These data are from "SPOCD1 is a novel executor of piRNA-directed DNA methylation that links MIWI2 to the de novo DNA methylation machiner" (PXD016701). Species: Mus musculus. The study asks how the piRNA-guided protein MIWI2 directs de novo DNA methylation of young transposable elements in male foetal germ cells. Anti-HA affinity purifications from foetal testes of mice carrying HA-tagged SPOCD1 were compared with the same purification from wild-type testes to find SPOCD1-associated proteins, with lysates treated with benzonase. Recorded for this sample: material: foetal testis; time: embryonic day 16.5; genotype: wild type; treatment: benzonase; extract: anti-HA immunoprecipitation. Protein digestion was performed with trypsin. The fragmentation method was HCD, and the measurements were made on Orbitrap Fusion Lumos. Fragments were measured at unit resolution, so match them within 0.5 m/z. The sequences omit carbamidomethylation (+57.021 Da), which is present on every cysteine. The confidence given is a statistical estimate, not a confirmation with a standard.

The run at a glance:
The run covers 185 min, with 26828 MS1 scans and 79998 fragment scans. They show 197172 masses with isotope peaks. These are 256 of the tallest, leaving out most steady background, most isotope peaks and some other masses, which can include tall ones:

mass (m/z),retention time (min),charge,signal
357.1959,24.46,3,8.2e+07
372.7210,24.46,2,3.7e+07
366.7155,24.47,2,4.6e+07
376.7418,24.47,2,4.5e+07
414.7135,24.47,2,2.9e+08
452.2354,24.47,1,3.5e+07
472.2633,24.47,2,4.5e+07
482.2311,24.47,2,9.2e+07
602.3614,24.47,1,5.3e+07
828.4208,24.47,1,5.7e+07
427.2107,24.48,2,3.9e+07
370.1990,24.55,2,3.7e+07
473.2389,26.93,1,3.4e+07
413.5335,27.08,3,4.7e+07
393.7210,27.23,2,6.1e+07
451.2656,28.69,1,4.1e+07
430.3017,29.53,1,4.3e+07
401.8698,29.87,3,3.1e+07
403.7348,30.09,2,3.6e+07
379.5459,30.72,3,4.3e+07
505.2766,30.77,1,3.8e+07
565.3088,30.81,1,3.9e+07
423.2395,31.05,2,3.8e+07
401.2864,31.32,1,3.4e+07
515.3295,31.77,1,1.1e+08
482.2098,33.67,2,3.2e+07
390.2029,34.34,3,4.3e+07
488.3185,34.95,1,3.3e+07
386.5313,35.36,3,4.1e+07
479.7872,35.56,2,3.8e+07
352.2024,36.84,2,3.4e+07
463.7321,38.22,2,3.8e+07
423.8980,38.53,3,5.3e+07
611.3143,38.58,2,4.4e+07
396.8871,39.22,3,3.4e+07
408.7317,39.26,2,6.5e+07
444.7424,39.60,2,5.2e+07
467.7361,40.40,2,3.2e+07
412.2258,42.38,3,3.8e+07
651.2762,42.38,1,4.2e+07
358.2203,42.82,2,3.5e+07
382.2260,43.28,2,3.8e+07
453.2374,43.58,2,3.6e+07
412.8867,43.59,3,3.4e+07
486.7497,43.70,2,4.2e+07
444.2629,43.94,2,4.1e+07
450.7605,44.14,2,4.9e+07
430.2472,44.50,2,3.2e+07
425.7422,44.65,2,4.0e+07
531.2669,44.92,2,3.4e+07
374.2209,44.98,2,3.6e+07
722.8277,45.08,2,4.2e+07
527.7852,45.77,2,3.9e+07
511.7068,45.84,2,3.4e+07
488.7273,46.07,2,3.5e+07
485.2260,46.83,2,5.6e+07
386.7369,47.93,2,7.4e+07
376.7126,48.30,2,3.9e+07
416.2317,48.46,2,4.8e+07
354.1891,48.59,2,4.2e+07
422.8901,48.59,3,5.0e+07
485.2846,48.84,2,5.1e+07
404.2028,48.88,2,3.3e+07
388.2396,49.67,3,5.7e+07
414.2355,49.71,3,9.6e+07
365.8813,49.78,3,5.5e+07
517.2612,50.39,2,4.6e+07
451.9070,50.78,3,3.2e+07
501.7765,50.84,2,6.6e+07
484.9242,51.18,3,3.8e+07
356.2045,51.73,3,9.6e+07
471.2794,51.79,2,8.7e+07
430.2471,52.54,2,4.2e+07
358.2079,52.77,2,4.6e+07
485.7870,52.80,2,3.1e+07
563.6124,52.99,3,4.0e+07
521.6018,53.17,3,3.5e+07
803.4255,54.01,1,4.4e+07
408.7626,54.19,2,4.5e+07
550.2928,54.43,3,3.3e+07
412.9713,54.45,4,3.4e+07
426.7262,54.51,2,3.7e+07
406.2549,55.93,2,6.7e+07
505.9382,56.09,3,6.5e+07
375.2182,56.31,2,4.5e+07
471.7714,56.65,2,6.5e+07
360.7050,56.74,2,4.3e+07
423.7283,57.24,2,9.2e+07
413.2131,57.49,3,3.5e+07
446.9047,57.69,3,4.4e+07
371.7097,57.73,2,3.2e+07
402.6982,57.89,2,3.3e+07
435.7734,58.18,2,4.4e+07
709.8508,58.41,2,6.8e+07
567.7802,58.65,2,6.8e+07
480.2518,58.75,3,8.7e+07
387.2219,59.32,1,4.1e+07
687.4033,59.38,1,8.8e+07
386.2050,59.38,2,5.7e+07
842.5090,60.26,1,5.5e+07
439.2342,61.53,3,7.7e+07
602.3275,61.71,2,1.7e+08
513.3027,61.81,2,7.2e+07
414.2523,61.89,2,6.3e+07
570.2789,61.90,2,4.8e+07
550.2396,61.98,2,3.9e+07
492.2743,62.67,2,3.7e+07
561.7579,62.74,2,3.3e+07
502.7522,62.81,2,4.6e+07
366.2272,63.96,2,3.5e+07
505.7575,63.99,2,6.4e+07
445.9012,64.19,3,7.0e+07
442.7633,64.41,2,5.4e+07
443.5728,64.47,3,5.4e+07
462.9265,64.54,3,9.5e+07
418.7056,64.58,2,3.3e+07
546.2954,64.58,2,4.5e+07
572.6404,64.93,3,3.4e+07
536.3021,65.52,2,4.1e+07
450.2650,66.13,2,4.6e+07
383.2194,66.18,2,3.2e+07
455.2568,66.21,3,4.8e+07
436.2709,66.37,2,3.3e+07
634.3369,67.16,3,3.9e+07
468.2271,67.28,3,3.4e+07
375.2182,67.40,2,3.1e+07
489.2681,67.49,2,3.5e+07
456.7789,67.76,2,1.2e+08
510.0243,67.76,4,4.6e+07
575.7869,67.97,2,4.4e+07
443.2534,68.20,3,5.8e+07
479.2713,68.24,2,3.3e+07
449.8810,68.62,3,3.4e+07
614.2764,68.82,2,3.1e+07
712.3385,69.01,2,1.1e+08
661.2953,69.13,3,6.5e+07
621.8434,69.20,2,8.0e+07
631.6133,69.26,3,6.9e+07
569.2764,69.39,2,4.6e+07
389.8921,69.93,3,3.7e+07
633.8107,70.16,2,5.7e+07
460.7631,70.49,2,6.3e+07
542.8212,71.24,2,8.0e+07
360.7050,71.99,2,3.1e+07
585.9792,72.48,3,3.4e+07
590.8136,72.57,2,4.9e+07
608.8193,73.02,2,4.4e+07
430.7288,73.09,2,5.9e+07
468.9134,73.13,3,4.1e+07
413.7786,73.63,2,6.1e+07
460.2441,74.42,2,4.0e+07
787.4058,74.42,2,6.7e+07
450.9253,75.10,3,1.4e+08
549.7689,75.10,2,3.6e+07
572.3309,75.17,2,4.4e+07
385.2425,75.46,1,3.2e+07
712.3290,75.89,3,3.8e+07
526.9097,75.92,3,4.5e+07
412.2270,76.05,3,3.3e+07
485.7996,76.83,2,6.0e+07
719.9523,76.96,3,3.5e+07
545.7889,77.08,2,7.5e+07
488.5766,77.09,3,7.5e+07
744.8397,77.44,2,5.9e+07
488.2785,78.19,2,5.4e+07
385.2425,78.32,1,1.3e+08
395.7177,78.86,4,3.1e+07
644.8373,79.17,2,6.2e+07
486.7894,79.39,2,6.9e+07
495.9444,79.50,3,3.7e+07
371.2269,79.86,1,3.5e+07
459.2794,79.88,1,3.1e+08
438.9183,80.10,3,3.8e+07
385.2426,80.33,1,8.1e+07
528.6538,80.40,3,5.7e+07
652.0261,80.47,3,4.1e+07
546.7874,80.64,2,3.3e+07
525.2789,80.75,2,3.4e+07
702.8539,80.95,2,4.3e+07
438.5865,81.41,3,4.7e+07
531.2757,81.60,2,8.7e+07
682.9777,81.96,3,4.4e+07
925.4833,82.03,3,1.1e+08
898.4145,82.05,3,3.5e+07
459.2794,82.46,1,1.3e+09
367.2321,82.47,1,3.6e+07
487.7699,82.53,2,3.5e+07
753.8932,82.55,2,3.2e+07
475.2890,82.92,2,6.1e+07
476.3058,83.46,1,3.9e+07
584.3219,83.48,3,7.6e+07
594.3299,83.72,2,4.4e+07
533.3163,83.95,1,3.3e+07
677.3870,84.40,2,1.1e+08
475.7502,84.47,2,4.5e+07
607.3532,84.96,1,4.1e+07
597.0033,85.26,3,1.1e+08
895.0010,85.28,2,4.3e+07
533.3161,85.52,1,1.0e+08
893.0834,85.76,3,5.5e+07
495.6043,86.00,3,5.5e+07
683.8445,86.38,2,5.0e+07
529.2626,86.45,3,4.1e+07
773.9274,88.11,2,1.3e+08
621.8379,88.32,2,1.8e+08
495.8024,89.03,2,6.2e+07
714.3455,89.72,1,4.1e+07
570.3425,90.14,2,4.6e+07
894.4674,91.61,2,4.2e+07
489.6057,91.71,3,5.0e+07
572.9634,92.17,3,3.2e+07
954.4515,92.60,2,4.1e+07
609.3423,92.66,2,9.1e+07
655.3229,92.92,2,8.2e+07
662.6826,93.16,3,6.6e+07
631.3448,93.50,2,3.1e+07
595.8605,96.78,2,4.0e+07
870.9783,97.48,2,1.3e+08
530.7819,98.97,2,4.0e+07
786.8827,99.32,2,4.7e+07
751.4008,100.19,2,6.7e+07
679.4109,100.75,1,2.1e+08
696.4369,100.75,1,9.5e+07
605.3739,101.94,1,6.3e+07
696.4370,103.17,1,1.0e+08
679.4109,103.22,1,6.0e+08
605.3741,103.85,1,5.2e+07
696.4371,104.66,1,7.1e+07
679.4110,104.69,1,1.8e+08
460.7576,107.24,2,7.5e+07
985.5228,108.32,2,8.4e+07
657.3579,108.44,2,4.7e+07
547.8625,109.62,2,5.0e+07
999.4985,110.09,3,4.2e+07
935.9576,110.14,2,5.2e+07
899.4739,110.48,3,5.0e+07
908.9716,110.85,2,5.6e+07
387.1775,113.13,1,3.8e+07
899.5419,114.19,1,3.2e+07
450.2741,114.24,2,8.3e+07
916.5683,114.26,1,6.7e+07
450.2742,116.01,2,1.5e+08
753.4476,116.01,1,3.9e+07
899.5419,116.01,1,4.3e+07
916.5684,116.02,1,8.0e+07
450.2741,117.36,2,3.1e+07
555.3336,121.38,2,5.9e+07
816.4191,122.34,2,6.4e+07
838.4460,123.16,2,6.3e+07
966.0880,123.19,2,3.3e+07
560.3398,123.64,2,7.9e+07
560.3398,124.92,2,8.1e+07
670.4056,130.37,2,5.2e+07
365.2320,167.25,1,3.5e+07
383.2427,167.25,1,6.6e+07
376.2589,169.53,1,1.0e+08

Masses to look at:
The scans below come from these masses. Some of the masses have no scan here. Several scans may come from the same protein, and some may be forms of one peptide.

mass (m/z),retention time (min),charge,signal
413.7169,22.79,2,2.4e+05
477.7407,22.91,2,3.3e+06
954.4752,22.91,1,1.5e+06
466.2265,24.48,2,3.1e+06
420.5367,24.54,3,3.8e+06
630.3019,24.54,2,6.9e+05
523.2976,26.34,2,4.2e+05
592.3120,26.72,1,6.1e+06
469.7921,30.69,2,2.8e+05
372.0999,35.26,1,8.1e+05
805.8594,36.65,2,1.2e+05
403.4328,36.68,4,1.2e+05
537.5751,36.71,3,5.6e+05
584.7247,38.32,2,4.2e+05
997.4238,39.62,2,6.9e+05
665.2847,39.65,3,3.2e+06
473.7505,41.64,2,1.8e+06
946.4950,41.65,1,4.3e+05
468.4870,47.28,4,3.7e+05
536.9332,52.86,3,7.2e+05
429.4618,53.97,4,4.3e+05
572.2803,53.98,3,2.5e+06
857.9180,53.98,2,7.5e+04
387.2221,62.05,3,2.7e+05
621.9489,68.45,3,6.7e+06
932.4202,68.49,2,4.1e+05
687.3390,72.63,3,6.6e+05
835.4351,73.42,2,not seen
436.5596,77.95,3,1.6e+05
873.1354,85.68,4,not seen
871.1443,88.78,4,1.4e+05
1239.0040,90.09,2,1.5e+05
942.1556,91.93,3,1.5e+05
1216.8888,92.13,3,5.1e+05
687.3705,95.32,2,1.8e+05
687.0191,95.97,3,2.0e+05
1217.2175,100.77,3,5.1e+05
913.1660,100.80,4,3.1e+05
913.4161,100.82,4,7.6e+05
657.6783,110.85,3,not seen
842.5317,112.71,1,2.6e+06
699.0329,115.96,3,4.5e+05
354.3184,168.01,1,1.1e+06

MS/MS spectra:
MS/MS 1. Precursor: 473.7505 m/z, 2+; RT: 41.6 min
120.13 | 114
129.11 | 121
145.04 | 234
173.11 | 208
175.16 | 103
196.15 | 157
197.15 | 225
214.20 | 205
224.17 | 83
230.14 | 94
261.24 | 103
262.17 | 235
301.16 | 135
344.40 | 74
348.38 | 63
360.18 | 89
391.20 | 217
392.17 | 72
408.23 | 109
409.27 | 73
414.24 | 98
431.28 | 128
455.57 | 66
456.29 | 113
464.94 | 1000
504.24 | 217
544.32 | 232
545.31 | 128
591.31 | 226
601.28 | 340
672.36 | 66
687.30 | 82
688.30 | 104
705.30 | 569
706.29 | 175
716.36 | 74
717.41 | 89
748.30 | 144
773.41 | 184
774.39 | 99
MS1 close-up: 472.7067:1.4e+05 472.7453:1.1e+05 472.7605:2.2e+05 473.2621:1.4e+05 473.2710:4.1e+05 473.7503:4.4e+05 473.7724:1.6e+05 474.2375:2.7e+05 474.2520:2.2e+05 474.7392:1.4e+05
Peak labels: 175.16 [y1]; 262.17 [y2]; 391.20 [y3]; 504.24 [y4]; 591.31 [y5]; 705.30 [y6]; 687.30 [y6-H2O]; 688.30 [y6-NH3]; 344.40 [y6-H2O^2+]; 224.17 [b2-H2O]; 214.20 [a2]; 464.94 [parent-H2O^2+]; 392.17 [y3 isotope]; 706.29 [y6 isotope]
Possible peptides: {"QINSLESR": "very high"}
Protein: Peroxidasin homolog (Pxdn, Q3UQ28)

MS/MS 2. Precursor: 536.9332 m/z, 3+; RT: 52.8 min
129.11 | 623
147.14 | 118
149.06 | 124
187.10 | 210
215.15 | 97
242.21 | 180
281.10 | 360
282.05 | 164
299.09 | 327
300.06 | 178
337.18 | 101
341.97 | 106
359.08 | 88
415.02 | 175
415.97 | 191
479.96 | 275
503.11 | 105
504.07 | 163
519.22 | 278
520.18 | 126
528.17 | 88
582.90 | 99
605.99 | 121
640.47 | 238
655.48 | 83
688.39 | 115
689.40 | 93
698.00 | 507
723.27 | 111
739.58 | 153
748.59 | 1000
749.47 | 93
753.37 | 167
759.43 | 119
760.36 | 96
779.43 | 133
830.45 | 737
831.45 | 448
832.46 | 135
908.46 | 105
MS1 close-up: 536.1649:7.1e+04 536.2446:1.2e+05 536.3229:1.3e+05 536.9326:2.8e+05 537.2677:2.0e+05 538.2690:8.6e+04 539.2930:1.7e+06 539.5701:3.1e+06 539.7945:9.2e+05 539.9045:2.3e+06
Peak labels: 147.14 [y1]; 337.18 [y2]; 779.43 [y6]; 908.46 [y7]; 519.22 [y8^2+]; 582.90 [y9^2+]; 640.47 [y10^2+]; 698.00 [y11^2+]; 748.59 [y12^2+]; 215.15 [b2]; 830.45 [b7]; 415.97 [b7^2+]; 129.11 [y1-H2O]; 187.10 [a2]; 831.45 [b7 isotope]
Possible peptides: {"ITDDQQESLNKW[Trp->Kynurenin]K": "high"}
Protein: Lupus La protein homolog (Ssb, P32067)

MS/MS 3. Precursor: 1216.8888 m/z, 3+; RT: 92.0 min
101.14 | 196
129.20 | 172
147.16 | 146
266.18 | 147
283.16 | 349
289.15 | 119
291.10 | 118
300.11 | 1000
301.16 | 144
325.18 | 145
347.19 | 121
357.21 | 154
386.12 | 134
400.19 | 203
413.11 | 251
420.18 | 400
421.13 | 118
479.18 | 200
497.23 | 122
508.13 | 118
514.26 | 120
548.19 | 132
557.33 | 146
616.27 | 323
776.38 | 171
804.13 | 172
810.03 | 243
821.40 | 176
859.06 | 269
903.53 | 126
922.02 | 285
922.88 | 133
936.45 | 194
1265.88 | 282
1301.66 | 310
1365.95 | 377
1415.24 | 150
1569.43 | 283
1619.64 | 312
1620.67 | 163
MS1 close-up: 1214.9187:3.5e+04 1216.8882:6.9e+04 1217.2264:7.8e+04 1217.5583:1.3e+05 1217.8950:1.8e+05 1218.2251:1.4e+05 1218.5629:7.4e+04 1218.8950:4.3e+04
Peak labels: 147.16 [y1]; 420.18 [y3]; 616.27 [y5]; 776.38 [y6]; 936.45 [y7]; 300.11 [b3]; 413.11 [b4]; 514.26 [b5]; 821.40 [b7]; 129.20 [y1-H2O]; 283.16 [b3-NH3]; 497.23 [b5-NH3]; 903.53 [b8-NH3]; 1619.64 [a15]; 421.13 [y3 isotope]
Possible peptides: {"NGQITCFVEACQPAACPQPVKVEGACCPVCLK": "high"}
Protein: Peroxidasin homolog (Pxdn, Q3UQ28)

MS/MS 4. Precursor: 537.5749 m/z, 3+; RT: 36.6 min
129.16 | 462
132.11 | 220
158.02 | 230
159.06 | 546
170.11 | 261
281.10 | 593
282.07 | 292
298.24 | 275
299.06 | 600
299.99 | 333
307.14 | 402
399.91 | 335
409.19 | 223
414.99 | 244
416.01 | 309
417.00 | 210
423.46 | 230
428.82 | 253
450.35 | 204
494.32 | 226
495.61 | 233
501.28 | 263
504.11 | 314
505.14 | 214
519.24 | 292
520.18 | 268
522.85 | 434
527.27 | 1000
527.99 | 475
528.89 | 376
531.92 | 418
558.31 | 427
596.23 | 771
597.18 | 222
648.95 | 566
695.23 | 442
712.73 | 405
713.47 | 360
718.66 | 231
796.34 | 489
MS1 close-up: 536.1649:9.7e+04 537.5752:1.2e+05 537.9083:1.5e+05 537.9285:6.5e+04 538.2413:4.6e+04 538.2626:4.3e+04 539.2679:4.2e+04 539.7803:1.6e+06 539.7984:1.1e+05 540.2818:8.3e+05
Peak labels: 307.14 [y2]; 596.23 [y4]; 695.23 [y5]; 796.34 [y6]; 527.27 [y8^2+]; 648.95 [y10^2+]; 712.73 [y11^2+]; 158.02 [b2^2+]; 558.31 [b4]; 129.16 [y1-H2O]; 298.24 [b2-NH3]; 531.92 [parent-H2O^3+]; 159.06 [immonium W]; 597.18 [y4 isotope]
Possible peptides: {"WKKDPCTVCECK": "very high"}
Protein: Peroxidasin homolog (Pxdn, Q3UQ28)

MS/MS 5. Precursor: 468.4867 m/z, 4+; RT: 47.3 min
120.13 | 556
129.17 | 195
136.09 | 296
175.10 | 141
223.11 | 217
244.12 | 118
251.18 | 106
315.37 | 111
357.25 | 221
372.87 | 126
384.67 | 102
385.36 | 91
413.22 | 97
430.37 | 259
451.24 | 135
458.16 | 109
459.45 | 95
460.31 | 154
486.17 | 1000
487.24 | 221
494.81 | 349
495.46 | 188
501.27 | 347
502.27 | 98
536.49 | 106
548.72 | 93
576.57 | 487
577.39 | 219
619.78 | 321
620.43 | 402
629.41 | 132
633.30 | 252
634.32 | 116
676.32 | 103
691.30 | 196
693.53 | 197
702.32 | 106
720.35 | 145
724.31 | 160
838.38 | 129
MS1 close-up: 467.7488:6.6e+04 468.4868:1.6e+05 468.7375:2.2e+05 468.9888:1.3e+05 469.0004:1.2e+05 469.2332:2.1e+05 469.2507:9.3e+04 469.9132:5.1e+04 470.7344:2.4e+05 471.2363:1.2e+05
Peak labels: 175.10 [y1]; 501.27 [y4]; 251.18 [y4^2+]; 629.41 [y5]; 315.37 [y5^2+]; 372.87 [y6^2+]; 430.37 [y7^2+]; 494.81 [y8^2+]; 576.57 [y9^2+]; 384.67 [y9^3+]; 619.78 [y10^2+]; 693.53 [y11^2+]; 244.12 [b2]; 357.25 [b3]; 486.17 [b4]; 633.30 [b5]; 720.35 [b6]; 702.32 [b6-H2O]; 129.17 [a1]; 120.13 [immonium F]; 136.09 [immonium Y]; 487.24 [b4 isotope]; 502.27 [y4 isotope]; 634.32 [b5 isotope]
Possible peptides: {"RSLEFSYEDDKPTKR": "very high"}
Protein: Peroxidasin homolog (Pxdn, Q3UQ28)

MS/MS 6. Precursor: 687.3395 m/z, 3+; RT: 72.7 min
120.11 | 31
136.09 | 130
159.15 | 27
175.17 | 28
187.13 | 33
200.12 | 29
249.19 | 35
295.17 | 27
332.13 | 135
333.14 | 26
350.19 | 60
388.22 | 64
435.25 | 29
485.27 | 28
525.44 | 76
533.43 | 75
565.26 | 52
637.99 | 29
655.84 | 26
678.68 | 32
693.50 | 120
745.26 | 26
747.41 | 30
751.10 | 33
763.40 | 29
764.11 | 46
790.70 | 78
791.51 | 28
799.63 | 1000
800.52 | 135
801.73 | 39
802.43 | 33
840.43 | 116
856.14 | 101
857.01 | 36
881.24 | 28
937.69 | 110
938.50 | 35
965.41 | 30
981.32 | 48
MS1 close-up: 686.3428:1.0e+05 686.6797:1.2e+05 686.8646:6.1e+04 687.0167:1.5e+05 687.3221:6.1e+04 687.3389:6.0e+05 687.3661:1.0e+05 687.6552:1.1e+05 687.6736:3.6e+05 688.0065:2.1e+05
Peak labels: 175.17 [y1]; 388.22 [y3]; 693.50 [y12^2+]; 751.10 [y13^2+]; 799.63 [y14^2+]; 856.14 [y15^2+]; 937.69 [y16^2+]; 187.13 [b2]; 350.19 [b3]; 637.99 [b11^2+]; 485.27 [y4-H2O]; 332.13 [b3-H2O]; 159.15 [a2]; 136.09 [immonium Y]
Possible peptides: {"VSYIPDEQITQGPEN[Deamidated]GRR": "high"}
Protein: Insulin-like growth factor 2 mRNA-binding protein 1 (Igf2bp1, O88477)

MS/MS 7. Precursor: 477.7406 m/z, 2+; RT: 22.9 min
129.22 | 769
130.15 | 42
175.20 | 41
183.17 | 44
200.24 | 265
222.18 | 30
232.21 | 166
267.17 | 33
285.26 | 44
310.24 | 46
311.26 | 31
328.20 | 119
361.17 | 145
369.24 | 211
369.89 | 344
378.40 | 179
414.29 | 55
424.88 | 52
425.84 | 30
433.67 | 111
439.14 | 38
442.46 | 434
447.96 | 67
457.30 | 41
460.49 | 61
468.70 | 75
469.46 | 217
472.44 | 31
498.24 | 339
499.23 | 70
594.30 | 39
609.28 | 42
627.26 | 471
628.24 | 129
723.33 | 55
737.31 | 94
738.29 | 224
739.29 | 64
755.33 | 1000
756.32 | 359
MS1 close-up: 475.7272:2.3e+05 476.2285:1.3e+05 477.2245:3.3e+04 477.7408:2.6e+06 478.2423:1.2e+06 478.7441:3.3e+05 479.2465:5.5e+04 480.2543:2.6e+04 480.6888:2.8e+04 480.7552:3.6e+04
Peak labels: 175.20 [y1]; 232.21 [y2]; 361.17 [y3]; 498.24 [y4]; 627.26 [y5]; 755.33 [y6]; 378.40 [y6^2+]; 442.46 [y7^2+]; 200.24 [b2]; 328.20 [b3]; 457.30 [b4]; 594.30 [b5]; 723.33 [b6]; 609.28 [y5-H2O]; 737.31 [y6-H2O]; 738.29 [y6-NH3]; 369.24 [y6-H2O^2+]; 183.17 [b2-NH3]; 310.24 [b3-H2O]; 439.14 [b4-H2O]; 468.70 [parent-H2O^2+]; 499.23 [y4 isotope]; 628.24 [y5 isotope]; 739.29 [y6-NH3 isotope]; 756.32 [y6 isotope]
Possible peptides: {"AKQEHEGR": "very high"}
Protein: Lupus La protein homolog (Ssb, P32067)

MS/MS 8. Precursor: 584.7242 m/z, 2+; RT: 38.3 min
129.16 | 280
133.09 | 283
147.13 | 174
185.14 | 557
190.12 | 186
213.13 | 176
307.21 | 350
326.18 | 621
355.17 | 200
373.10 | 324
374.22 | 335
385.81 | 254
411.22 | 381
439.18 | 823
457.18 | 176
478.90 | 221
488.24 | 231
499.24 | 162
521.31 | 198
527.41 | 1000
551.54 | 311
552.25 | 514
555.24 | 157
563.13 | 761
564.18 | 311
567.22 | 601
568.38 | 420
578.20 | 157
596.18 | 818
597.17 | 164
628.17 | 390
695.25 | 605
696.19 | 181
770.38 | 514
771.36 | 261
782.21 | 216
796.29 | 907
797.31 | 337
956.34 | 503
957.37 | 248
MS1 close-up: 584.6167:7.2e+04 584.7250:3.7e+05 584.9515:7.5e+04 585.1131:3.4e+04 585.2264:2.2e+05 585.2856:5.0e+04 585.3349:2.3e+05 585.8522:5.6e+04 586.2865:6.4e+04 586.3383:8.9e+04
Against scan 4, the neutral mass is about 442.27 Da lighter. Recurring here: scan 4's y2, y4, y5, y6 and y8^2+.
Peak labels: 147.13 [y1]; 307.21 [y2]; 596.18 [y4]; 695.25 [y5]; 796.29 [y6]; 956.34 [y7]; 478.90 [y7^2+]; 527.41 [y8^2+]; 213.13 [b2]; 373.10 [b3]; 129.16 [y1-H2O]; 578.20 [y4-H2O]; 355.17 [b3-H2O]; 555.24 [b5-H2O]; 185.14 [a2]; 597.17 [y4 isotope]; 696.19 [y5 isotope]; 797.31 [y6 isotope]; 957.37 [y7 isotope]
Possible peptides: {"DPCTVCECK": "very high"}
Protein: Peroxidasin homolog (Pxdn, Q3UQ28)

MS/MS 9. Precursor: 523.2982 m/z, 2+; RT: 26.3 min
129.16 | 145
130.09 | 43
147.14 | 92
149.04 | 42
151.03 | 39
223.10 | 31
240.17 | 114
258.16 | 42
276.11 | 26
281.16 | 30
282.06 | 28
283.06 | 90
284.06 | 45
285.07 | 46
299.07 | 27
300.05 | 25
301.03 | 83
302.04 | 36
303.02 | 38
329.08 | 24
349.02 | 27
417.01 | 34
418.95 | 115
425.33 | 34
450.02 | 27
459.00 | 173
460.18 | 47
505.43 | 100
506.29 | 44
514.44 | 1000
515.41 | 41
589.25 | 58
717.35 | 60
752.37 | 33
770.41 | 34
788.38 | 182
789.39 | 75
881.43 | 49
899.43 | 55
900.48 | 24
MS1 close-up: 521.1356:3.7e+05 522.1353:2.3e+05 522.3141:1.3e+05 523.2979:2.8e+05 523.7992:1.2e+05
Peak labels: 147.14 [y1]; 276.11 [y2]; 589.25 [y5]; 717.35 [y6]; 788.38 [y7]; 459.00 [y8^2+]; 329.08 [b3]; 129.16 [y1-H2O]; 240.17 [b2-H2O]; 752.37 [b7-H2O]; 881.43 [b8-H2O]; 301.03 [a3]; 514.44 [parent-H2O^2+]; 789.39 [y7 isotope]
Possible peptides: {"EKAKEALEK": "very high"}
Protein: Lupus La protein homolog (Ssb, P32067)

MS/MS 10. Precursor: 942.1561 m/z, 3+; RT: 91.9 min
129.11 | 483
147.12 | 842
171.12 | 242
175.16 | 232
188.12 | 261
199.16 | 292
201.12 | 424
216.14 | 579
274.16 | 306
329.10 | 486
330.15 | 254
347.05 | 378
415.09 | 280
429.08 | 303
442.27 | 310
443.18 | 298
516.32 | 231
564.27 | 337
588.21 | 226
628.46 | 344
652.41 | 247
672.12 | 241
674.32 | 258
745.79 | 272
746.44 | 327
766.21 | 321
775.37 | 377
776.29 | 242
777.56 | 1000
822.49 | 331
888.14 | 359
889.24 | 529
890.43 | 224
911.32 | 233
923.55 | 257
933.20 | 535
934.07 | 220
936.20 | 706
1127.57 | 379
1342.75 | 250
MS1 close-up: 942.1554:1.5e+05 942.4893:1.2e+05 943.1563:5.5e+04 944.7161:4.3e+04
Peak labels: 175.16 [y1]; 274.16 [y2]; 516.32 [y4]; 674.32 [y6]; 775.37 [y7]; 1127.57 [y11]; 564.27 [y11^2+]; 628.46 [y12^2+]; 1342.75 [y13]; 672.12 [y13^2+]; 822.49 [y16^2+]; 216.14 [b2]; 347.05 [b3]; 933.20 [b17^2+]; 329.10 [b3-H2O]; 188.12 [a2]; 936.20 [parent-H2O^3+]
Possible peptides: {"QSMLSTQNQYSTLSKPAALTGTLEVR": "very high"}
Protein: Serine/threonine-protein kinase N2 (Pkn2, Q8BWW9)

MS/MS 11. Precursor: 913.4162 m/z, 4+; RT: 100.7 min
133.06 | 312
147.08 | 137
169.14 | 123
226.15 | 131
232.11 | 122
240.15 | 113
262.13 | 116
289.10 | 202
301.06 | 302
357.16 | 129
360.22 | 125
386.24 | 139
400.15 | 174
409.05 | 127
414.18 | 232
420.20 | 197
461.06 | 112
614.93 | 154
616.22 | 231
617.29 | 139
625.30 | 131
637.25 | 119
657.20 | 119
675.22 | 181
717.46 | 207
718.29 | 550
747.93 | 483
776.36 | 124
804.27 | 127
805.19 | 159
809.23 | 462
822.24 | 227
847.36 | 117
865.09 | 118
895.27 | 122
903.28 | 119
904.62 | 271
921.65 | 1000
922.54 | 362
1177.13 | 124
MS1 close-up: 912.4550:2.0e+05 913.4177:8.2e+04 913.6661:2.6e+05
Peak labels: 147.08 [y1]; 420.20 [y3]; 616.22 [y5]; 776.36 [y6]; 809.23 [y14^2+]; 921.65 [y16^2+]; 614.93 [y16^3+]; 747.93 [y20^3+]; 301.06 [b3]; 414.18 [b4]; 675.22 [b6]; 822.24 [b7]; 657.20 [b6-H2O]; 804.27 [b7-H2O]; 805.19 [b7-NH3]; 903.28 [b8-H2O]
Possible peptides: {"N[Deamidated]GQITCFVEACQPAACPQPVKVEGACCPVCLK picked at isotope +1": "high"}
Protein: Peroxidasin homolog (Pxdn, Q3UQ28)

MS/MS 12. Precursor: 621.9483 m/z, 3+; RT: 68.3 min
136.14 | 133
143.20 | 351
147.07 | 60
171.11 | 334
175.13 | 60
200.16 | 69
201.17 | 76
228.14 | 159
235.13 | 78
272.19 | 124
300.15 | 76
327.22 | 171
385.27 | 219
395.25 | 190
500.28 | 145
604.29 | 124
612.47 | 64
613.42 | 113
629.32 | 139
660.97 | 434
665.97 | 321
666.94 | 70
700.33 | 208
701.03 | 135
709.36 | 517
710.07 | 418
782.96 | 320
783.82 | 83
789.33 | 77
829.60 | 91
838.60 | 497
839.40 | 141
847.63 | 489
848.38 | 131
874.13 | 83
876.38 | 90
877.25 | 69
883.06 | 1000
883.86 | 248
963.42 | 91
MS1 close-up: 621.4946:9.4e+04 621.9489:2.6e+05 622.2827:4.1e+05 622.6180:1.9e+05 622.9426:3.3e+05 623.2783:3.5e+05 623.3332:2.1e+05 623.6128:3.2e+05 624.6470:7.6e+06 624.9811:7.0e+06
Peak labels: 175.13 [y1]; 272.19 [y2]; 385.27 [y3]; 500.28 [y4]; 629.32 [y5]; 789.33 [y6]; 395.25 [y6^2+]; 876.38 [y7]; 963.42 [y8]; 660.97 [y11^2+]; 709.36 [y12^2+]; 782.96 [y13^2+]; 847.63 [y14^2+]; 883.06 [y15^2+]; 171.11 [b2]; 300.15 [b3]; 700.33 [y12-H2O^2+]; 874.13 [y15-H2O^2+]; 143.20 [a2]; 136.14 [immonium Y]
Possible peptides: {"VAEFPHGYSSCEDIPR": "very high"}
Protein: Peroxidasin homolog (Pxdn, Q3UQ28)

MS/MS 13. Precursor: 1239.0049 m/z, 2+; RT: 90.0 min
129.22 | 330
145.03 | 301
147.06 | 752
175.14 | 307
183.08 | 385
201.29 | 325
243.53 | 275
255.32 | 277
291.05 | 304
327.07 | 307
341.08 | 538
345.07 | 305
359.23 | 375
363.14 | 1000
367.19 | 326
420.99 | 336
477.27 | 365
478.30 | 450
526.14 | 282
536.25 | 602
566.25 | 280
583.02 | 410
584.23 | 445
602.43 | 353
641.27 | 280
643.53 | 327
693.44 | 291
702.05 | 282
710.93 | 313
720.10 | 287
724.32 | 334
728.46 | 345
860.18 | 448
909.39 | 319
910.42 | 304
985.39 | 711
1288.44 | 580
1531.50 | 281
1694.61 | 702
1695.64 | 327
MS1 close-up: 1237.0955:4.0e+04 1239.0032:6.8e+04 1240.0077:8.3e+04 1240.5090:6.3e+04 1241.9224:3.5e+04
Peak labels: 175.14 [y1]; 363.14 [y3]; 478.30 [y4]; 641.27 [y5]; 985.39 [y8]; 1288.44 [y11]; 1531.50 [y13]; 1694.61 [y14]; 145.03 [b2]; 359.23 [b4]; 341.08 [b4-H2O]; 1695.64 [y14 isotope]
Possible peptides: {"GSITCTYYGWSDTPSCYDSTR": "very high"}
Protein: a variant or close relative of Complement factor H (Cfh, P06909)

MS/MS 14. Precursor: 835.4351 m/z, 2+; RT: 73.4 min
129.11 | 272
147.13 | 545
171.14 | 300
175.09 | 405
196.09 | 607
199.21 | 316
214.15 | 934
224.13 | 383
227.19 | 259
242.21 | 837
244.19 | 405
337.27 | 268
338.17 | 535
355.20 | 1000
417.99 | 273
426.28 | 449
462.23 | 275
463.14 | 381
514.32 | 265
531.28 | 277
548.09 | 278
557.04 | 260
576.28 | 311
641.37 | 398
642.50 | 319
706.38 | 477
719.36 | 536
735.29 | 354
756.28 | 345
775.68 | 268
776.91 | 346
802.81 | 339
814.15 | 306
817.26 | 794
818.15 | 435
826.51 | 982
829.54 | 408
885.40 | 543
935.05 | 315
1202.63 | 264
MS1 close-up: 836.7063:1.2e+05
Peak labels: -
Possible peptides: no confident match

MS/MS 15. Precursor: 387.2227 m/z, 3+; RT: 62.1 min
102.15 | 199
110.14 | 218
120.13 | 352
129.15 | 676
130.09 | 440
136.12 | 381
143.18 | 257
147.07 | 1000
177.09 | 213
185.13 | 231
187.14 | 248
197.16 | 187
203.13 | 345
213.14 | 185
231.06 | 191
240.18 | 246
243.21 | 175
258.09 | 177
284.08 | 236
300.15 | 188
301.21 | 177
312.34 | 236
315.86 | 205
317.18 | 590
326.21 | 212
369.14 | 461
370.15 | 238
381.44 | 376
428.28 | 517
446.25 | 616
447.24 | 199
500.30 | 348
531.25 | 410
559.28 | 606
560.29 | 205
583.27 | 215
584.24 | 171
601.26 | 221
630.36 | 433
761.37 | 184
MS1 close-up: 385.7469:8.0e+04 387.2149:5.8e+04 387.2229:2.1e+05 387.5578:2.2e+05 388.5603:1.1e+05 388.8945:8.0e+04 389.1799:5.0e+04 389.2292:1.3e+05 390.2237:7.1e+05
Peak labels: -
Possible peptides: no confident match

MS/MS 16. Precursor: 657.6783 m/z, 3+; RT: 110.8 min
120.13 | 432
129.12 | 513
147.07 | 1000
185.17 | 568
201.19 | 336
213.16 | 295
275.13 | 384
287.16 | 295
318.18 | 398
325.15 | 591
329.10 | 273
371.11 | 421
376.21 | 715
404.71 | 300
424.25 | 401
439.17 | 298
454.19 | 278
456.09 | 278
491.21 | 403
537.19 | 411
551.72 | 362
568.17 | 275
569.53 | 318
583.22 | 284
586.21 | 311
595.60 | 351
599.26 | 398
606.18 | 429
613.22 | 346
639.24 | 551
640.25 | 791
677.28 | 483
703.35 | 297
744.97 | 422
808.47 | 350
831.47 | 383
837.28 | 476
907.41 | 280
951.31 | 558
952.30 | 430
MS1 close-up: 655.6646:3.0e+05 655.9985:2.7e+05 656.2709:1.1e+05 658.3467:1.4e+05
Peak labels: 147.07 [y1]; 275.13 [y3]; 376.21 [y4]; 491.21 [y5]; 606.18 [y6]; 677.28 [y7]; 837.28 [y8]; 951.31 [y9]; 201.19 [b2]; 371.11 [b4]; 808.47 [b9]; 907.41 [b10]; 454.19 [b10^2+]; 568.17 [b12^2+]; 952.30 [y9 isotope]
Possible peptides: {"ISLGLPVGAVINCADN[Deamidated]TGAK": "very high"}
Protein: Large ribosomal subunit protein uL14 (Rpl23, P62830)

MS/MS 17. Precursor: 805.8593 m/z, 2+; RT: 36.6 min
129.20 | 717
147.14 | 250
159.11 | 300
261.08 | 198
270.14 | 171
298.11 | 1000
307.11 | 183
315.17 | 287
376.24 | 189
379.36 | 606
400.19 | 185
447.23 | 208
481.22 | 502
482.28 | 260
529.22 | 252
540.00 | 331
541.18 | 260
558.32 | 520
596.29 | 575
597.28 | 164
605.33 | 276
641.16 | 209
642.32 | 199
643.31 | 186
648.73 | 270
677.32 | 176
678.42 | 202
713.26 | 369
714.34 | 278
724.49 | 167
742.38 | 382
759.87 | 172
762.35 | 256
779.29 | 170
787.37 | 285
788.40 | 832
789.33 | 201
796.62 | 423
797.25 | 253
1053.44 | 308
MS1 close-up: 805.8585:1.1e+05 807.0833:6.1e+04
The same neutral mass as scan 4, in a different charge state and at about the same time. Shared peaks include that scan's b4, y2, y4 and y10^2+.
Peak labels: 147.14 [y1]; 307.11 [y2]; 596.29 [y4]; 1053.44 [y8]; 648.73 [y10^2+]; 713.26 [y11^2+]; 315.17 [b2]; 558.32 [b4]; 129.20 [y1-H2O]; 677.32 [y5-H2O]; 779.29 [y6-NH3]; 298.11 [b2-NH3]; 787.37 [a6]; 796.62 [parent-H2O^2+]; 597.28 [y4 isotope]
Possible peptides: {"WKKDPCTVCECK": "very high"}
Protein: Peroxidasin homolog (Pxdn, Q3UQ28)

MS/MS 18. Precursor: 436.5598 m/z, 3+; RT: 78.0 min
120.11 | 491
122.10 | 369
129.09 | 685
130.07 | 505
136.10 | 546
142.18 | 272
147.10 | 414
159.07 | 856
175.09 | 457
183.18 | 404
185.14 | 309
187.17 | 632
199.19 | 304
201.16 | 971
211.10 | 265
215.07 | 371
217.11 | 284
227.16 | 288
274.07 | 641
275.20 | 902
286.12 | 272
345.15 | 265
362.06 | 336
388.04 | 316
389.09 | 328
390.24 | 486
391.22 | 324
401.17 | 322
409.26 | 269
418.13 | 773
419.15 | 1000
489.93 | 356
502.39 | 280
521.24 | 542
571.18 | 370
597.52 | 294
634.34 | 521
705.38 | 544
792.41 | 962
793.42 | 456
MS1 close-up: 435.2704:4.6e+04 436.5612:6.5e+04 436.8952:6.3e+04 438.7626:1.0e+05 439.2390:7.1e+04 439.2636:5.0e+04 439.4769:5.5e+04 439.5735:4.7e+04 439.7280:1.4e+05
Peak labels: 147.10 [y1]; 275.20 [y2]; 390.24 [y3]; 521.24 [y4]; 634.34 [y5]; 705.38 [y6]; 792.41 [y7]; 489.93 [y8^2+]; 597.52 [y10^2+]; 215.07 [b2]; 129.09 [y1-H2O]; 187.17 [a2]; 159.07 [immonium W]; 793.42 [y7 isotope]
Possible peptides: {"LTDWSALMDKK": "very high"}
Protein: Serine/threonine-protein kinase N2 (Pkn2, Q8BWW9)

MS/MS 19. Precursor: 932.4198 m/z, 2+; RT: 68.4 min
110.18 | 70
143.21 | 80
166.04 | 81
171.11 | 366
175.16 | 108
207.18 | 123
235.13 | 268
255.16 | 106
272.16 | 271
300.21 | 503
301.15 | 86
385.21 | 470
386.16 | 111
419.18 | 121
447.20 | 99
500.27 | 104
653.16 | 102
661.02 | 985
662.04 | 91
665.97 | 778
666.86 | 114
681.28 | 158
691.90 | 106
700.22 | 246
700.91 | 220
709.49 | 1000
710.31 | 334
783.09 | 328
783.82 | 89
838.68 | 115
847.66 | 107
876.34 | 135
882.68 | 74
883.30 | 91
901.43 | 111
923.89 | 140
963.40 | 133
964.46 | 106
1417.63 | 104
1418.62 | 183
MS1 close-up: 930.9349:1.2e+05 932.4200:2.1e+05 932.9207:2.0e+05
Same neutral mass as scan 12, in a different charge state and at about the same time. Recurring here: that scan's y4, y7, y8, y11^2+, y12^2+, y13^2+, y14^2+ and y15^2+.
Peak labels: 175.16 [y1]; 385.21 [y3]; 500.27 [y4]; 876.34 [y7]; 963.40 [y8]; 661.02 [y11^2+]; 1417.63 [y12]; 709.49 [y12^2+]; 783.09 [y13^2+]; 847.66 [y14^2+]; 882.68 [y15^2+]; 171.11 [b2]; 300.21 [b3]; 447.20 [b4]; 681.28 [b6]; 901.43 [b8]; 255.16 [y2-NH3]; 143.21 [a2]; 419.18 [a4]; 272.16 [y2 or a3]; 110.18 [immonium H]; 386.16 [y3 isotope]
Possible peptides: {"VAEFPHGYSSCEDIPR": "very high"}
Protein: Peroxidasin homolog (Pxdn, Q3UQ28)

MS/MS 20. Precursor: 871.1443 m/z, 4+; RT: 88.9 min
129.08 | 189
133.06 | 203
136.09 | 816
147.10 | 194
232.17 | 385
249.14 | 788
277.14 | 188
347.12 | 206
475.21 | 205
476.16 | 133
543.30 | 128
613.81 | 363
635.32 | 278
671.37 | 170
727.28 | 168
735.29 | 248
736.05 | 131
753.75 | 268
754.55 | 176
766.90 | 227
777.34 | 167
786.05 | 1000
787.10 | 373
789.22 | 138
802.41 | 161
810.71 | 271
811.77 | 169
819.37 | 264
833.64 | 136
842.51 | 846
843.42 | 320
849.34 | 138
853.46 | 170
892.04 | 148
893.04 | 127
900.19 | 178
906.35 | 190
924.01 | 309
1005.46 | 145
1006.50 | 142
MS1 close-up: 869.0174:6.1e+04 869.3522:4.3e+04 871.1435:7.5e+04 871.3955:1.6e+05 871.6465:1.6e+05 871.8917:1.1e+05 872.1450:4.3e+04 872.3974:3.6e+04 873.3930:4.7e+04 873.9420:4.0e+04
Peak labels: 232.17 [y2]; 347.12 [y3]; 475.21 [y4]; 635.32 [y5]; 613.81 [y10^2+]; 671.37 [y11^2+]; 786.05 [y13^2+]; 842.51 [y14^2+]; 924.01 [y15^2+]; 277.14 [b2]; 819.37 [b7]; 906.35 [b8]; 1005.46 [b9]; 900.19 [b15^2+]; 802.41 [b7-NH3]; 249.14 [a2]; 735.29 [y12^2+ or y18^3+]; 136.09 [immonium Y]
Possible peptides: {"YLDGEKLSVLCQDNYLTQDSEEM[Oxidation]VCKDGR": "very high"}
Protein: Complement factor H (Cfh, P06909)

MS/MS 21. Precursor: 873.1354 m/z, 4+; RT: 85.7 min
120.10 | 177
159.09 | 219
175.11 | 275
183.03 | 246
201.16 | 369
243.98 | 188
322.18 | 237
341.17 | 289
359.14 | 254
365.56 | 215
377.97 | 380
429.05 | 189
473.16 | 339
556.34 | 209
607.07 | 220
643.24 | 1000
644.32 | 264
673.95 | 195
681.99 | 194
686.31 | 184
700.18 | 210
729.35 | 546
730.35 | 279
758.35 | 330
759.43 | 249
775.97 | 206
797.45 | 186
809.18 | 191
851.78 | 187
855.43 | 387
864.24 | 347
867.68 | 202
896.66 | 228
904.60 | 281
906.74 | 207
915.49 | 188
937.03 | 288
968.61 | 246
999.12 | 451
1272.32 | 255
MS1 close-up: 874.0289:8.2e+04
Peak labels: 729.35 [y6]; 365.56 [y6^2+]; 915.49 [y8]; 906.74 [y14^2+]; 999.12 [y16^2+]; 700.18 [y17^3+]; 1272.32 [y21^2+]; 359.14 [b4]; 341.17 [b4-H2O]; 159.09 [immonium W]; 730.35 [y6 isotope]
Possible peptides: {"GSITCTYYGWSDTPSCYERECSVPTLDRK picked at isotope +1": "high"}
Protein: Complement factor H (Cfh, P06909)

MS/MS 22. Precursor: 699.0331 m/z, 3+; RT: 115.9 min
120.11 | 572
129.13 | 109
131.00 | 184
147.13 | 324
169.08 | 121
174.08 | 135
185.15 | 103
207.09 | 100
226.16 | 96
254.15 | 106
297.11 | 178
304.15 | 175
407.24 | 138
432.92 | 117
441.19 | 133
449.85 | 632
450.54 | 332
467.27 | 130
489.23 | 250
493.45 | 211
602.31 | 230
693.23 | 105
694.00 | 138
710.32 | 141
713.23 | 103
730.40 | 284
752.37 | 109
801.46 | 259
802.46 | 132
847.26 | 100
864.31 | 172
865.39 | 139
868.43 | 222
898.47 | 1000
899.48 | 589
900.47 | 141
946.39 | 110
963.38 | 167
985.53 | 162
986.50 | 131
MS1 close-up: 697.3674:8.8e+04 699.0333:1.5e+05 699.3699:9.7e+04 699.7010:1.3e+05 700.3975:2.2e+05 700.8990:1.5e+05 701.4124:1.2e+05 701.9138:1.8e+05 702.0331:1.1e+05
Peak labels: 147.13 [y1]; 489.23 [y4]; 602.31 [y5]; 730.40 [y6]; 801.46 [y7]; 898.47 [y8]; 449.85 [y8^2+]; 985.53 [y9]; 493.45 [y9^2+]; 304.15 [b2]; 467.27 [b3]; 710.32 [b5]; 864.31 [b7]; 963.38 [b8]; 129.13 [y1-H2O]; 847.26 [b7-NH3]; 946.39 [b8-NH3]; 120.11 [immonium F]; 802.46 [y7 isotope]; 899.48 [y8 isotope]
Possible peptides: {"LW[Trp->Kynurenin]YENPGVFSPAQLTQLK": "high"}
Protein: Peroxidasin homolog (Pxdn, Q3UQ28)

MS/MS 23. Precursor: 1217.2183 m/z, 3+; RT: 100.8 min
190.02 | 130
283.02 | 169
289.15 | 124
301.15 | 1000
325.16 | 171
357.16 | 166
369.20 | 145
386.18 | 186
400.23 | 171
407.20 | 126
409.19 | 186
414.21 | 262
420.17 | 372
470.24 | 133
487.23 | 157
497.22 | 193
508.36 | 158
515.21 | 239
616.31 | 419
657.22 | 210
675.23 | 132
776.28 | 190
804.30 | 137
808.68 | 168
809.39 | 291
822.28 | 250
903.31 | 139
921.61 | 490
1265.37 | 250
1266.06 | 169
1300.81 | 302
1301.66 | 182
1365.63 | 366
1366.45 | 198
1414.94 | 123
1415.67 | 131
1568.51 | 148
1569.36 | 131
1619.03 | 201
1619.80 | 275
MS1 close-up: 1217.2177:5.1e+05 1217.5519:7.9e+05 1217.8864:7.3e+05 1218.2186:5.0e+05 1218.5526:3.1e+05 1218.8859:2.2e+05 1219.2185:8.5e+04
Compared with scan 3, this peptide measures about 0.99 Da heavier. Shared peaks include scan 3's y3, y5 and y6.
Peak labels: 420.17 [y3]; 616.31 [y5]; 776.28 [y6]; 809.39 [y14^2+]; 921.61 [y16^2+]; 1265.37 [y22^2+]; 1300.81 [y23^2+]; 1414.94 [y25^2+]; 1568.51 [y27^2+]; 1619.03 [y28^2+]; 301.15 [b3]; 414.21 [b4]; 515.21 [b5]; 675.23 [b6]; 822.28 [b7]; 283.02 [b3-H2O]; 497.22 [b5-H2O]; 657.22 [b6-H2O]; 804.30 [b7-H2O]; 903.31 [b8-H2O]; 386.18 [a4]; 487.23 [a5]
Possible peptides: {"N[Deamidated]GQITCFVEACQPAACPQPVKVEGACCPVCLK": "high"}
Protein: Peroxidasin homolog (Pxdn, Q3UQ28)

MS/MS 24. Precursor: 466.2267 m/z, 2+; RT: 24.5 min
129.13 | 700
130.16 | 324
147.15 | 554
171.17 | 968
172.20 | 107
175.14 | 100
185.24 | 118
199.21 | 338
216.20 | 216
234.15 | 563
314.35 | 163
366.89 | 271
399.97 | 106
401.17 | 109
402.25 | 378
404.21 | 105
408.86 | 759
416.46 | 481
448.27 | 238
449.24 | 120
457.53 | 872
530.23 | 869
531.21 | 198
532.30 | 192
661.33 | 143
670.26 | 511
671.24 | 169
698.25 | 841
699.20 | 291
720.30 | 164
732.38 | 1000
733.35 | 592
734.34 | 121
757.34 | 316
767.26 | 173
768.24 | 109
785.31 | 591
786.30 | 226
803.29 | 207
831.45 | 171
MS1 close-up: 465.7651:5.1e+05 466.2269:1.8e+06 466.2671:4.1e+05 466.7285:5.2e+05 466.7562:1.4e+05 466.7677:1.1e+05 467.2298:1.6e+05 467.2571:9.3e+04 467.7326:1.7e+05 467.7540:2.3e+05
Peak labels: 147.15 [y1]; 234.15 [y2]; 402.25 [y4]; 408.86 [y7^2+]; 401.17 [b3]; 530.23 [b4]; 314.35 [b5^2+]; 698.25 [b6]; 785.31 [b7]; 129.13 [y1-H2O]; 216.20 [y2-H2O]; 767.26 [b7-H2O]; 457.53 [parent-H2O^2+]; 699.20 [b6 isotope]; 768.24 [b7-H2O isotope]; 786.30 [b7 isotope]
Possible peptides: {"DREEPASK": "very high"}
Protein: Lupus La protein homolog (Ssb, P32067)

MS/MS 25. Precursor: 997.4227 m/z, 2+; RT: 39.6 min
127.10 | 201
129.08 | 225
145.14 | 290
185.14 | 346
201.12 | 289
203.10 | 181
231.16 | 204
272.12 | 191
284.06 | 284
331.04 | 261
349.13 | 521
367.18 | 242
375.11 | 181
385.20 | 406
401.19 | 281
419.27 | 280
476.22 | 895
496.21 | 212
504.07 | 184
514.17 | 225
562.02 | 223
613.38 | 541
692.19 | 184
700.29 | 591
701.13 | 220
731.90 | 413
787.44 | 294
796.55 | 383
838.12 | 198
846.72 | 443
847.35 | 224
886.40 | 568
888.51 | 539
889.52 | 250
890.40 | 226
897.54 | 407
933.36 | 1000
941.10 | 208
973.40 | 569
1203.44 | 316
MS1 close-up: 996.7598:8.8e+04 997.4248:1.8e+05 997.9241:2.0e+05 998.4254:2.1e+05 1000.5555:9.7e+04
Peak labels: 419.27 [y4]; 476.22 [y5]; 613.38 [y6]; 700.29 [y7]; 886.40 [y9]; 973.40 [y10]; 1203.44 [y12]; 731.90 [y14^2+]; 796.55 [y15^2+]; 846.72 [y16^2+]; 897.54 [y17^2+]; 941.10 [y18^2+]; 201.12 [b2]; 692.19 [b6]; 129.08 [y1-H2O]; 231.16 [y2-NH3]; 401.19 [y4-H2O]; 787.44 [y15-H2O^2+]; 284.06 [b3-H2O]; 385.20 [b4-H2O]; 514.17 [b5-H2O]; 375.11 [a4]; 888.51 [y17-H2O^2+ or b8-H2O]; 701.13 [y7 isotope]
Possible peptides: {"LSTTECVDDSGESHGGNTK": "very high"}
Protein: Peroxidasin homolog (Pxdn, Q3UQ28)

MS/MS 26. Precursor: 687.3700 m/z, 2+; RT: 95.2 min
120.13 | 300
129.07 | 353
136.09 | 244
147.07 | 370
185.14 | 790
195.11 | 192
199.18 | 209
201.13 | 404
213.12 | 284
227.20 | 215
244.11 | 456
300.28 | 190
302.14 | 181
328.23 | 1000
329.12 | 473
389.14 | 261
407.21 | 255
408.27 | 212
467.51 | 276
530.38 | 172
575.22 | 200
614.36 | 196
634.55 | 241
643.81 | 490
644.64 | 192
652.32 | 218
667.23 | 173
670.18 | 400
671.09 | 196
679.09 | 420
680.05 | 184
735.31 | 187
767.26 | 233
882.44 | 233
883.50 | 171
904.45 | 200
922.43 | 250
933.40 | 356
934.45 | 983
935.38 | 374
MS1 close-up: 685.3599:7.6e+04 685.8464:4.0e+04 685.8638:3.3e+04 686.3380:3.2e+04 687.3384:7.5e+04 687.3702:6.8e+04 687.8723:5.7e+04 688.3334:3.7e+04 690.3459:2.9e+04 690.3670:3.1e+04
Peak labels: -
Possible peptides: no confident match

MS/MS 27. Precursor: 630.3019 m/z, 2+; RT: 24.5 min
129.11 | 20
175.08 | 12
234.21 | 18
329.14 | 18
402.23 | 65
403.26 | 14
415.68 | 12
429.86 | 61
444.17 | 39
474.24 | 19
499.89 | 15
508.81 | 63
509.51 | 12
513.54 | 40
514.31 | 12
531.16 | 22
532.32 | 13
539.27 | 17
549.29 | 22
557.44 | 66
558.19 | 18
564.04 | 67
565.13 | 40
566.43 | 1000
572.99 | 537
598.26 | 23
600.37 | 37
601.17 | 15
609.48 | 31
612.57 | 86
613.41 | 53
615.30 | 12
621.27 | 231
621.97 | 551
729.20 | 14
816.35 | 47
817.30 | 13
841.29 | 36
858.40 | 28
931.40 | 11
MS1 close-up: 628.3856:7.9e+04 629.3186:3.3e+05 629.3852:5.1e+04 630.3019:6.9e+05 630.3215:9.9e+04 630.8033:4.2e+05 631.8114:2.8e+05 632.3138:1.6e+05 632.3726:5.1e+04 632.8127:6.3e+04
Against scan 24, this peptide measures about 328.15 Da heavier. Recurring here: scan 24's y4. Shifted by that mass, divided by the ion's charge: that scan's b4 to 858.40 (b7 here), y7^2+ to 572.99 (y10^2+ here).
Peak labels: 402.23 [y4]; 531.16 [y5]; 816.35 [y7]; 572.99 [y10^2+]; 444.17 [b4]; 600.37 [b5]; 858.40 [b7]; 429.86 [b7^2+]; 129.11 [y1-H2O]; 841.29 [b7-NH3]; 621.27 [parent-H2O^2+]; 403.26 [y4 isotope]; 817.30 [y7 isotope]
Possible peptides: {"DGRDREEPASK": "very high"}
Protein: Lupus La protein homolog (Ssb, P32067)

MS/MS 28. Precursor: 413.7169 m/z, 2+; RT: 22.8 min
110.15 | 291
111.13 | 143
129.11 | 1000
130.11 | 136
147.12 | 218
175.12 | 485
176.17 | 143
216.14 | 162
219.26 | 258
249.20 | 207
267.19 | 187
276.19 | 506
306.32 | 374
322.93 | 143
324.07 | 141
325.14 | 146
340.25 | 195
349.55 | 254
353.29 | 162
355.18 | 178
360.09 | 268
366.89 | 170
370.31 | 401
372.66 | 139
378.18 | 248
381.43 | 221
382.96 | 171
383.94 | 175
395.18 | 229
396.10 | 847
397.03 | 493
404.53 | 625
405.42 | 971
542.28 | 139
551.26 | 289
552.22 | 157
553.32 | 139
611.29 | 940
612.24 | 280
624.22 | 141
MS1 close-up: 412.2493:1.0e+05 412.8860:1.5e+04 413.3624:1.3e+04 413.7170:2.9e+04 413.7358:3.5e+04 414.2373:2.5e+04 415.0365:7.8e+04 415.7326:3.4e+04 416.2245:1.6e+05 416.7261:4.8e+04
Peak labels: 175.12 [y1]; 360.09 [y4]; 249.20 [y5^2+]; 611.29 [y7]; 306.32 [y7^2+]; 370.31 [y8^2+]; 216.14 [b2]; 404.53 [parent-H2O^2+]; 110.15 [immonium H]; 612.24 [y7 isotope]
Possible peptides: {"SKGGHAGGR": "high"}
Protein: Lupus La protein homolog (Ssb, P32067)

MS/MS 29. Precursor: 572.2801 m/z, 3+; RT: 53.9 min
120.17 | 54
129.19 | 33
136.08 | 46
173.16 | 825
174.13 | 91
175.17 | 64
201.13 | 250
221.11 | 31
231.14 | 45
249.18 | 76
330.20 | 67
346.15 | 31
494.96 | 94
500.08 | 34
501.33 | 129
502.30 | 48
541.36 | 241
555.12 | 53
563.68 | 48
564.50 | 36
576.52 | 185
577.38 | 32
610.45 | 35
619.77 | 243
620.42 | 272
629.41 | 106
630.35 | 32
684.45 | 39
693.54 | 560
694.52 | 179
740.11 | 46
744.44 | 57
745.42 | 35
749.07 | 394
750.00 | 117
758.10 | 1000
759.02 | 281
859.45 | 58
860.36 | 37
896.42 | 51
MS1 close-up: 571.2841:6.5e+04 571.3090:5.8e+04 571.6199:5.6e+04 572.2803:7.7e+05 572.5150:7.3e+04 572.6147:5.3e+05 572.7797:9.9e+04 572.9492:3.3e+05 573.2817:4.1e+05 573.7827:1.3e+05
Against scan 5, the neutral mass is about 156.10 Da lighter. Shared peaks include scan 5's y4, y5, y8^2+, y9^2+, y10^2+ and y11^2+. Moved by the same mass: scan 5's b3 to 201.13 (b2 here), b4 to 330.20 (b3 here).
Peak labels: 501.33 [y4]; 629.41 [y5]; 744.44 [y6]; 859.45 [y7]; 494.96 [y8^2+]; 576.52 [y9^2+]; 619.77 [y10^2+]; 693.54 [y11^2+]; 758.10 [y12^2+]; 201.13 [b2]; 330.20 [b3]; 684.45 [y11-H2O^2+]; 749.07 [y12-H2O^2+]; 173.16 [a2]; 120.17 [immonium F]; 136.08 [immonium Y]; 502.30 [y4 isotope]; 630.35 [y5 isotope]; 745.42 [y6 isotope]; 860.36 [y7 isotope]
Possible peptides: {"SLEFSYEDDKPTKR": "very high"}
Protein: Peroxidasin homolog (Pxdn, Q3UQ28)

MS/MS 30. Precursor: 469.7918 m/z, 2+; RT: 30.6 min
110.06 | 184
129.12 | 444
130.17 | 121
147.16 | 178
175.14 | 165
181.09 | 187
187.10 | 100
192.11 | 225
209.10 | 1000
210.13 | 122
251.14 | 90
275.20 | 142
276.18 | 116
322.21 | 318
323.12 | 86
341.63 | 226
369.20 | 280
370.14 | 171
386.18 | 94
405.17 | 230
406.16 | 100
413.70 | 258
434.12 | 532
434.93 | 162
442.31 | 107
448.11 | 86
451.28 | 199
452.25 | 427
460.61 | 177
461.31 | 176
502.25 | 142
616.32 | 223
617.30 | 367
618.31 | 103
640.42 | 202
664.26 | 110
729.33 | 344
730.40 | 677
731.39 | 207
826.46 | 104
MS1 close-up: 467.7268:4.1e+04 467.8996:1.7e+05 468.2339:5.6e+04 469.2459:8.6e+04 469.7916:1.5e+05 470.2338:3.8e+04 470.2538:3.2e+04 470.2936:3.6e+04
Peak labels: 147.16 [y1]; 275.20 [y2]; 251.14 [y4^2+]; 616.32 [y5]; 664.26 [b6]; 129.12 [y1-H2O]; 460.61 [parent-H2O^2+]; 110.06 [immonium H]
Possible peptides: {"KGHDLLKK": "very high"}
Protein: Centrosomal protein of 164 kDa (Cep164, Q5DU05)

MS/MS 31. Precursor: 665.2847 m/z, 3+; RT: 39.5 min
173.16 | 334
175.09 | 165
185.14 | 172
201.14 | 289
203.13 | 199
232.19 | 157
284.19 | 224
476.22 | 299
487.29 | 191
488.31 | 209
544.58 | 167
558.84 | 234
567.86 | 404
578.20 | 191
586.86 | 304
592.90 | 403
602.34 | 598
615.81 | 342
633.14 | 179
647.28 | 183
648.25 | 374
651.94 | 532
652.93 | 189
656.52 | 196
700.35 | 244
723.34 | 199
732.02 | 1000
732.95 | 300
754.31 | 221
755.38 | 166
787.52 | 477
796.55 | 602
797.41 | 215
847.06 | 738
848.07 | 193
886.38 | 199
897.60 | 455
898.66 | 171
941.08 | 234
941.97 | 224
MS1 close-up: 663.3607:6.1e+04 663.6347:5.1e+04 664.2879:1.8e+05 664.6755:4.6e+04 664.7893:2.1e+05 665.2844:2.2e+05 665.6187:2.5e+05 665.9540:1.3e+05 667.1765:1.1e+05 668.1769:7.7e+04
Same neutral mass as scan 25, at another charge and at about the same time. Shared peaks include that scan's y5, y7, y9, y14^2+, y15^2+, y16^2+, y17^2+ and y18^2+.
Peak labels: 476.22 [y5]; 700.35 [y7]; 886.38 [y9]; 487.29 [y10^2+]; 544.58 [y11^2+]; 602.34 [y12^2+]; 651.94 [y13^2+]; 732.02 [y14^2+]; 488.31 [y14^3+]; 796.55 [y15^2+]; 847.06 [y16^2+]; 897.60 [y17^2+]; 941.08 [y18^2+]; 201.14 [b2]; 648.25 [b12^2+]; 284.19 [b3-H2O]; 173.16 [a2]
Possible peptides: {"LSTTECVDDSGESHGGNTK": "very high"}
Protein: Peroxidasin homolog (Pxdn, Q3UQ28)

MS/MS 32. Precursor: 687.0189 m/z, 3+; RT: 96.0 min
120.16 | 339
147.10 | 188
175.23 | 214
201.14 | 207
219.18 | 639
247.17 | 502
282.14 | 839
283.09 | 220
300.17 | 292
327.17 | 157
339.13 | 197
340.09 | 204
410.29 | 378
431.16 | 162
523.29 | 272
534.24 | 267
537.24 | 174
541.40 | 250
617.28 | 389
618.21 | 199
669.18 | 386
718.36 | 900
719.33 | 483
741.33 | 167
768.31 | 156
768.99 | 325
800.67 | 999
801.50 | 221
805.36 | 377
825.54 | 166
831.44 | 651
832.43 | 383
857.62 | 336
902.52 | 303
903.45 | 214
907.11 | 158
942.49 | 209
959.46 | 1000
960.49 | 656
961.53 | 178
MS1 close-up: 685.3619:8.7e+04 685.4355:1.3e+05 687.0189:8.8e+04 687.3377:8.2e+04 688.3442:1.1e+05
Peak labels: 175.23 [y1]; 805.36 [y7]; 942.49 [y8]; 800.67 [y14^2+]; 534.24 [y14^3+]; 857.62 [y15^2+]; 907.11 [y16^2+]; 247.17 [b2]; 327.17 [y3-H2O]; 219.18 [a2]; 120.16 [immonium F]
Possible peptides: {"FVVNPQIFTAHPDTM[Oxidation]LGR": "high"}
Protein: BTB/POZ domain-containing protein KCTD20 (Kctd20, Q8CDD8)

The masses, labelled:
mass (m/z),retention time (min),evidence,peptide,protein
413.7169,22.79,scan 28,SKGGHAGGR,Ssb
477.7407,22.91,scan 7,AKQEHEGR,Ssb
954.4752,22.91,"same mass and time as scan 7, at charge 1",AKQEHEGR,Ssb
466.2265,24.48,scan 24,DREEPASK,Ssb
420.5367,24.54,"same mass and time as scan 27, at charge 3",DGRDREEPASK,Ssb
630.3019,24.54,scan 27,DGRDREEPASK,Ssb
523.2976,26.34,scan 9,EKAKEALEK,Ssb
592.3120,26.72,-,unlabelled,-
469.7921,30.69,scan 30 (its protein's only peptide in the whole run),KGHDLLKK,Cep164 (rests on one peptide)
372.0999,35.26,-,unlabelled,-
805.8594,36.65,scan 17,WKKDPCTVCECK,Pxdn
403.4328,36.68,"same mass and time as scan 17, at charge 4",WKKDPCTVCECK,Pxdn
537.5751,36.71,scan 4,WKKDPCTVCECK,Pxdn
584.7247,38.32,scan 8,DPCTVCECK,Pxdn
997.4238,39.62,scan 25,LSTTECVDDSGESHGGNTK,Pxdn
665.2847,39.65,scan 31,LSTTECVDDSGESHGGNTK,Pxdn
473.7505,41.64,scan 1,QINSLESR,Pxdn
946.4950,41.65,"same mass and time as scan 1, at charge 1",QINSLESR,Pxdn
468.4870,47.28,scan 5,RSLEFSYEDDKPTKR,Pxdn
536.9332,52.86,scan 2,ITDDQQESLNKW[Trp->Kynurenin]K,Ssb
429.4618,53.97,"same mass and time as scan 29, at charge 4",SLEFSYEDDKPTKR,Pxdn
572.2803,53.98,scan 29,SLEFSYEDDKPTKR,Pxdn
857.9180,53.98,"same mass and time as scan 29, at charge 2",SLEFSYEDDKPTKR,Pxdn
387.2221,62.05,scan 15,unlabelled,-
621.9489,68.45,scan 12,VAEFPHGYSSCEDIPR,Pxdn
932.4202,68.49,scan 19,VAEFPHGYSSCEDIPR,Pxdn
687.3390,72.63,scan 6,VSYIPDEQITQGPEN[Deamidated]GRR,Igf2bp1
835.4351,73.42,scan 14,unlabelled,-
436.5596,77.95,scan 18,LTDWSALMDKK,Pkn2
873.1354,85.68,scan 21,GSITCTYYGWSDTPSCYERECSVPTLDRK picked at isotope +1,Cfh
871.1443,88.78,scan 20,YLDGEKLSVLCQDNYLTQDSEEM[Oxidation]VCKDGR,Cfh
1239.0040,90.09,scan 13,GSITCTYYGWSDTPSCYDSTR,a variant or close relative of Cfh
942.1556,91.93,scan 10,QSMLSTQNQYSTLSKPAALTGTLEVR,Pkn2
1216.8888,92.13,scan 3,NGQITCFVEACQPAACPQPVKVEGACCPVCLK,Pxdn
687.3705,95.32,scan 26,unlabelled,-
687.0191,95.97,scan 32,FVVNPQIFTAHPDTM[Oxidation]LGR,Kctd20
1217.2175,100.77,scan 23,N[Deamidated]GQITCFVEACQPAACPQPVKVEGACCPVCLK,Pxdn
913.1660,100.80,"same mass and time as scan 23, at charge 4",N[Deamidated]GQITCFVEACQPAACPQPVKVEGACCPVCLK,Pxdn
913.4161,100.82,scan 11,N[Deamidated]GQITCFVEACQPAACPQPVKVEGACCPVCLK picked at isotope +1,Pxdn
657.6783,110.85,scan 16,ISLGLPVGAVINCADN[Deamidated]TGAK,Rpl23
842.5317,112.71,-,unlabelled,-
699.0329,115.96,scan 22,LW[Trp->Kynurenin]YENPGVFSPAQLTQLK,Pxdn
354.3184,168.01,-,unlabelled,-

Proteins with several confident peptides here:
- Scans 1, 3, 4, 5, 8, 11, 12, 17, 19, 22, 23, 25, 29 and 31: 9 peptides of Peroxidasin homolog (Pxdn, Q3UQ28). These scans cover residues 1246-1263, 1288-1303, 1333-1347 and 1398-1468 of its 1475 residues.
- Scans 2, 7, 9, 24, 27 and 28: 6 peptides of Lupus La protein homolog (Ssb, P32067). These scans cover residues 207-214, 276-284, 317-338 and 394-404 of its 415 residues.
- Scans 10 and 18: 2 peptides of Serine/threonine-protein kinase N2 (Pkn2, Q8BWW9). These scans cover residues 308-333 and 917-927 of its 983 residues.
- Scans 13, 20 and 21: 3 peptides of Complement factor H (Cfh, P06909) or of its close relatives.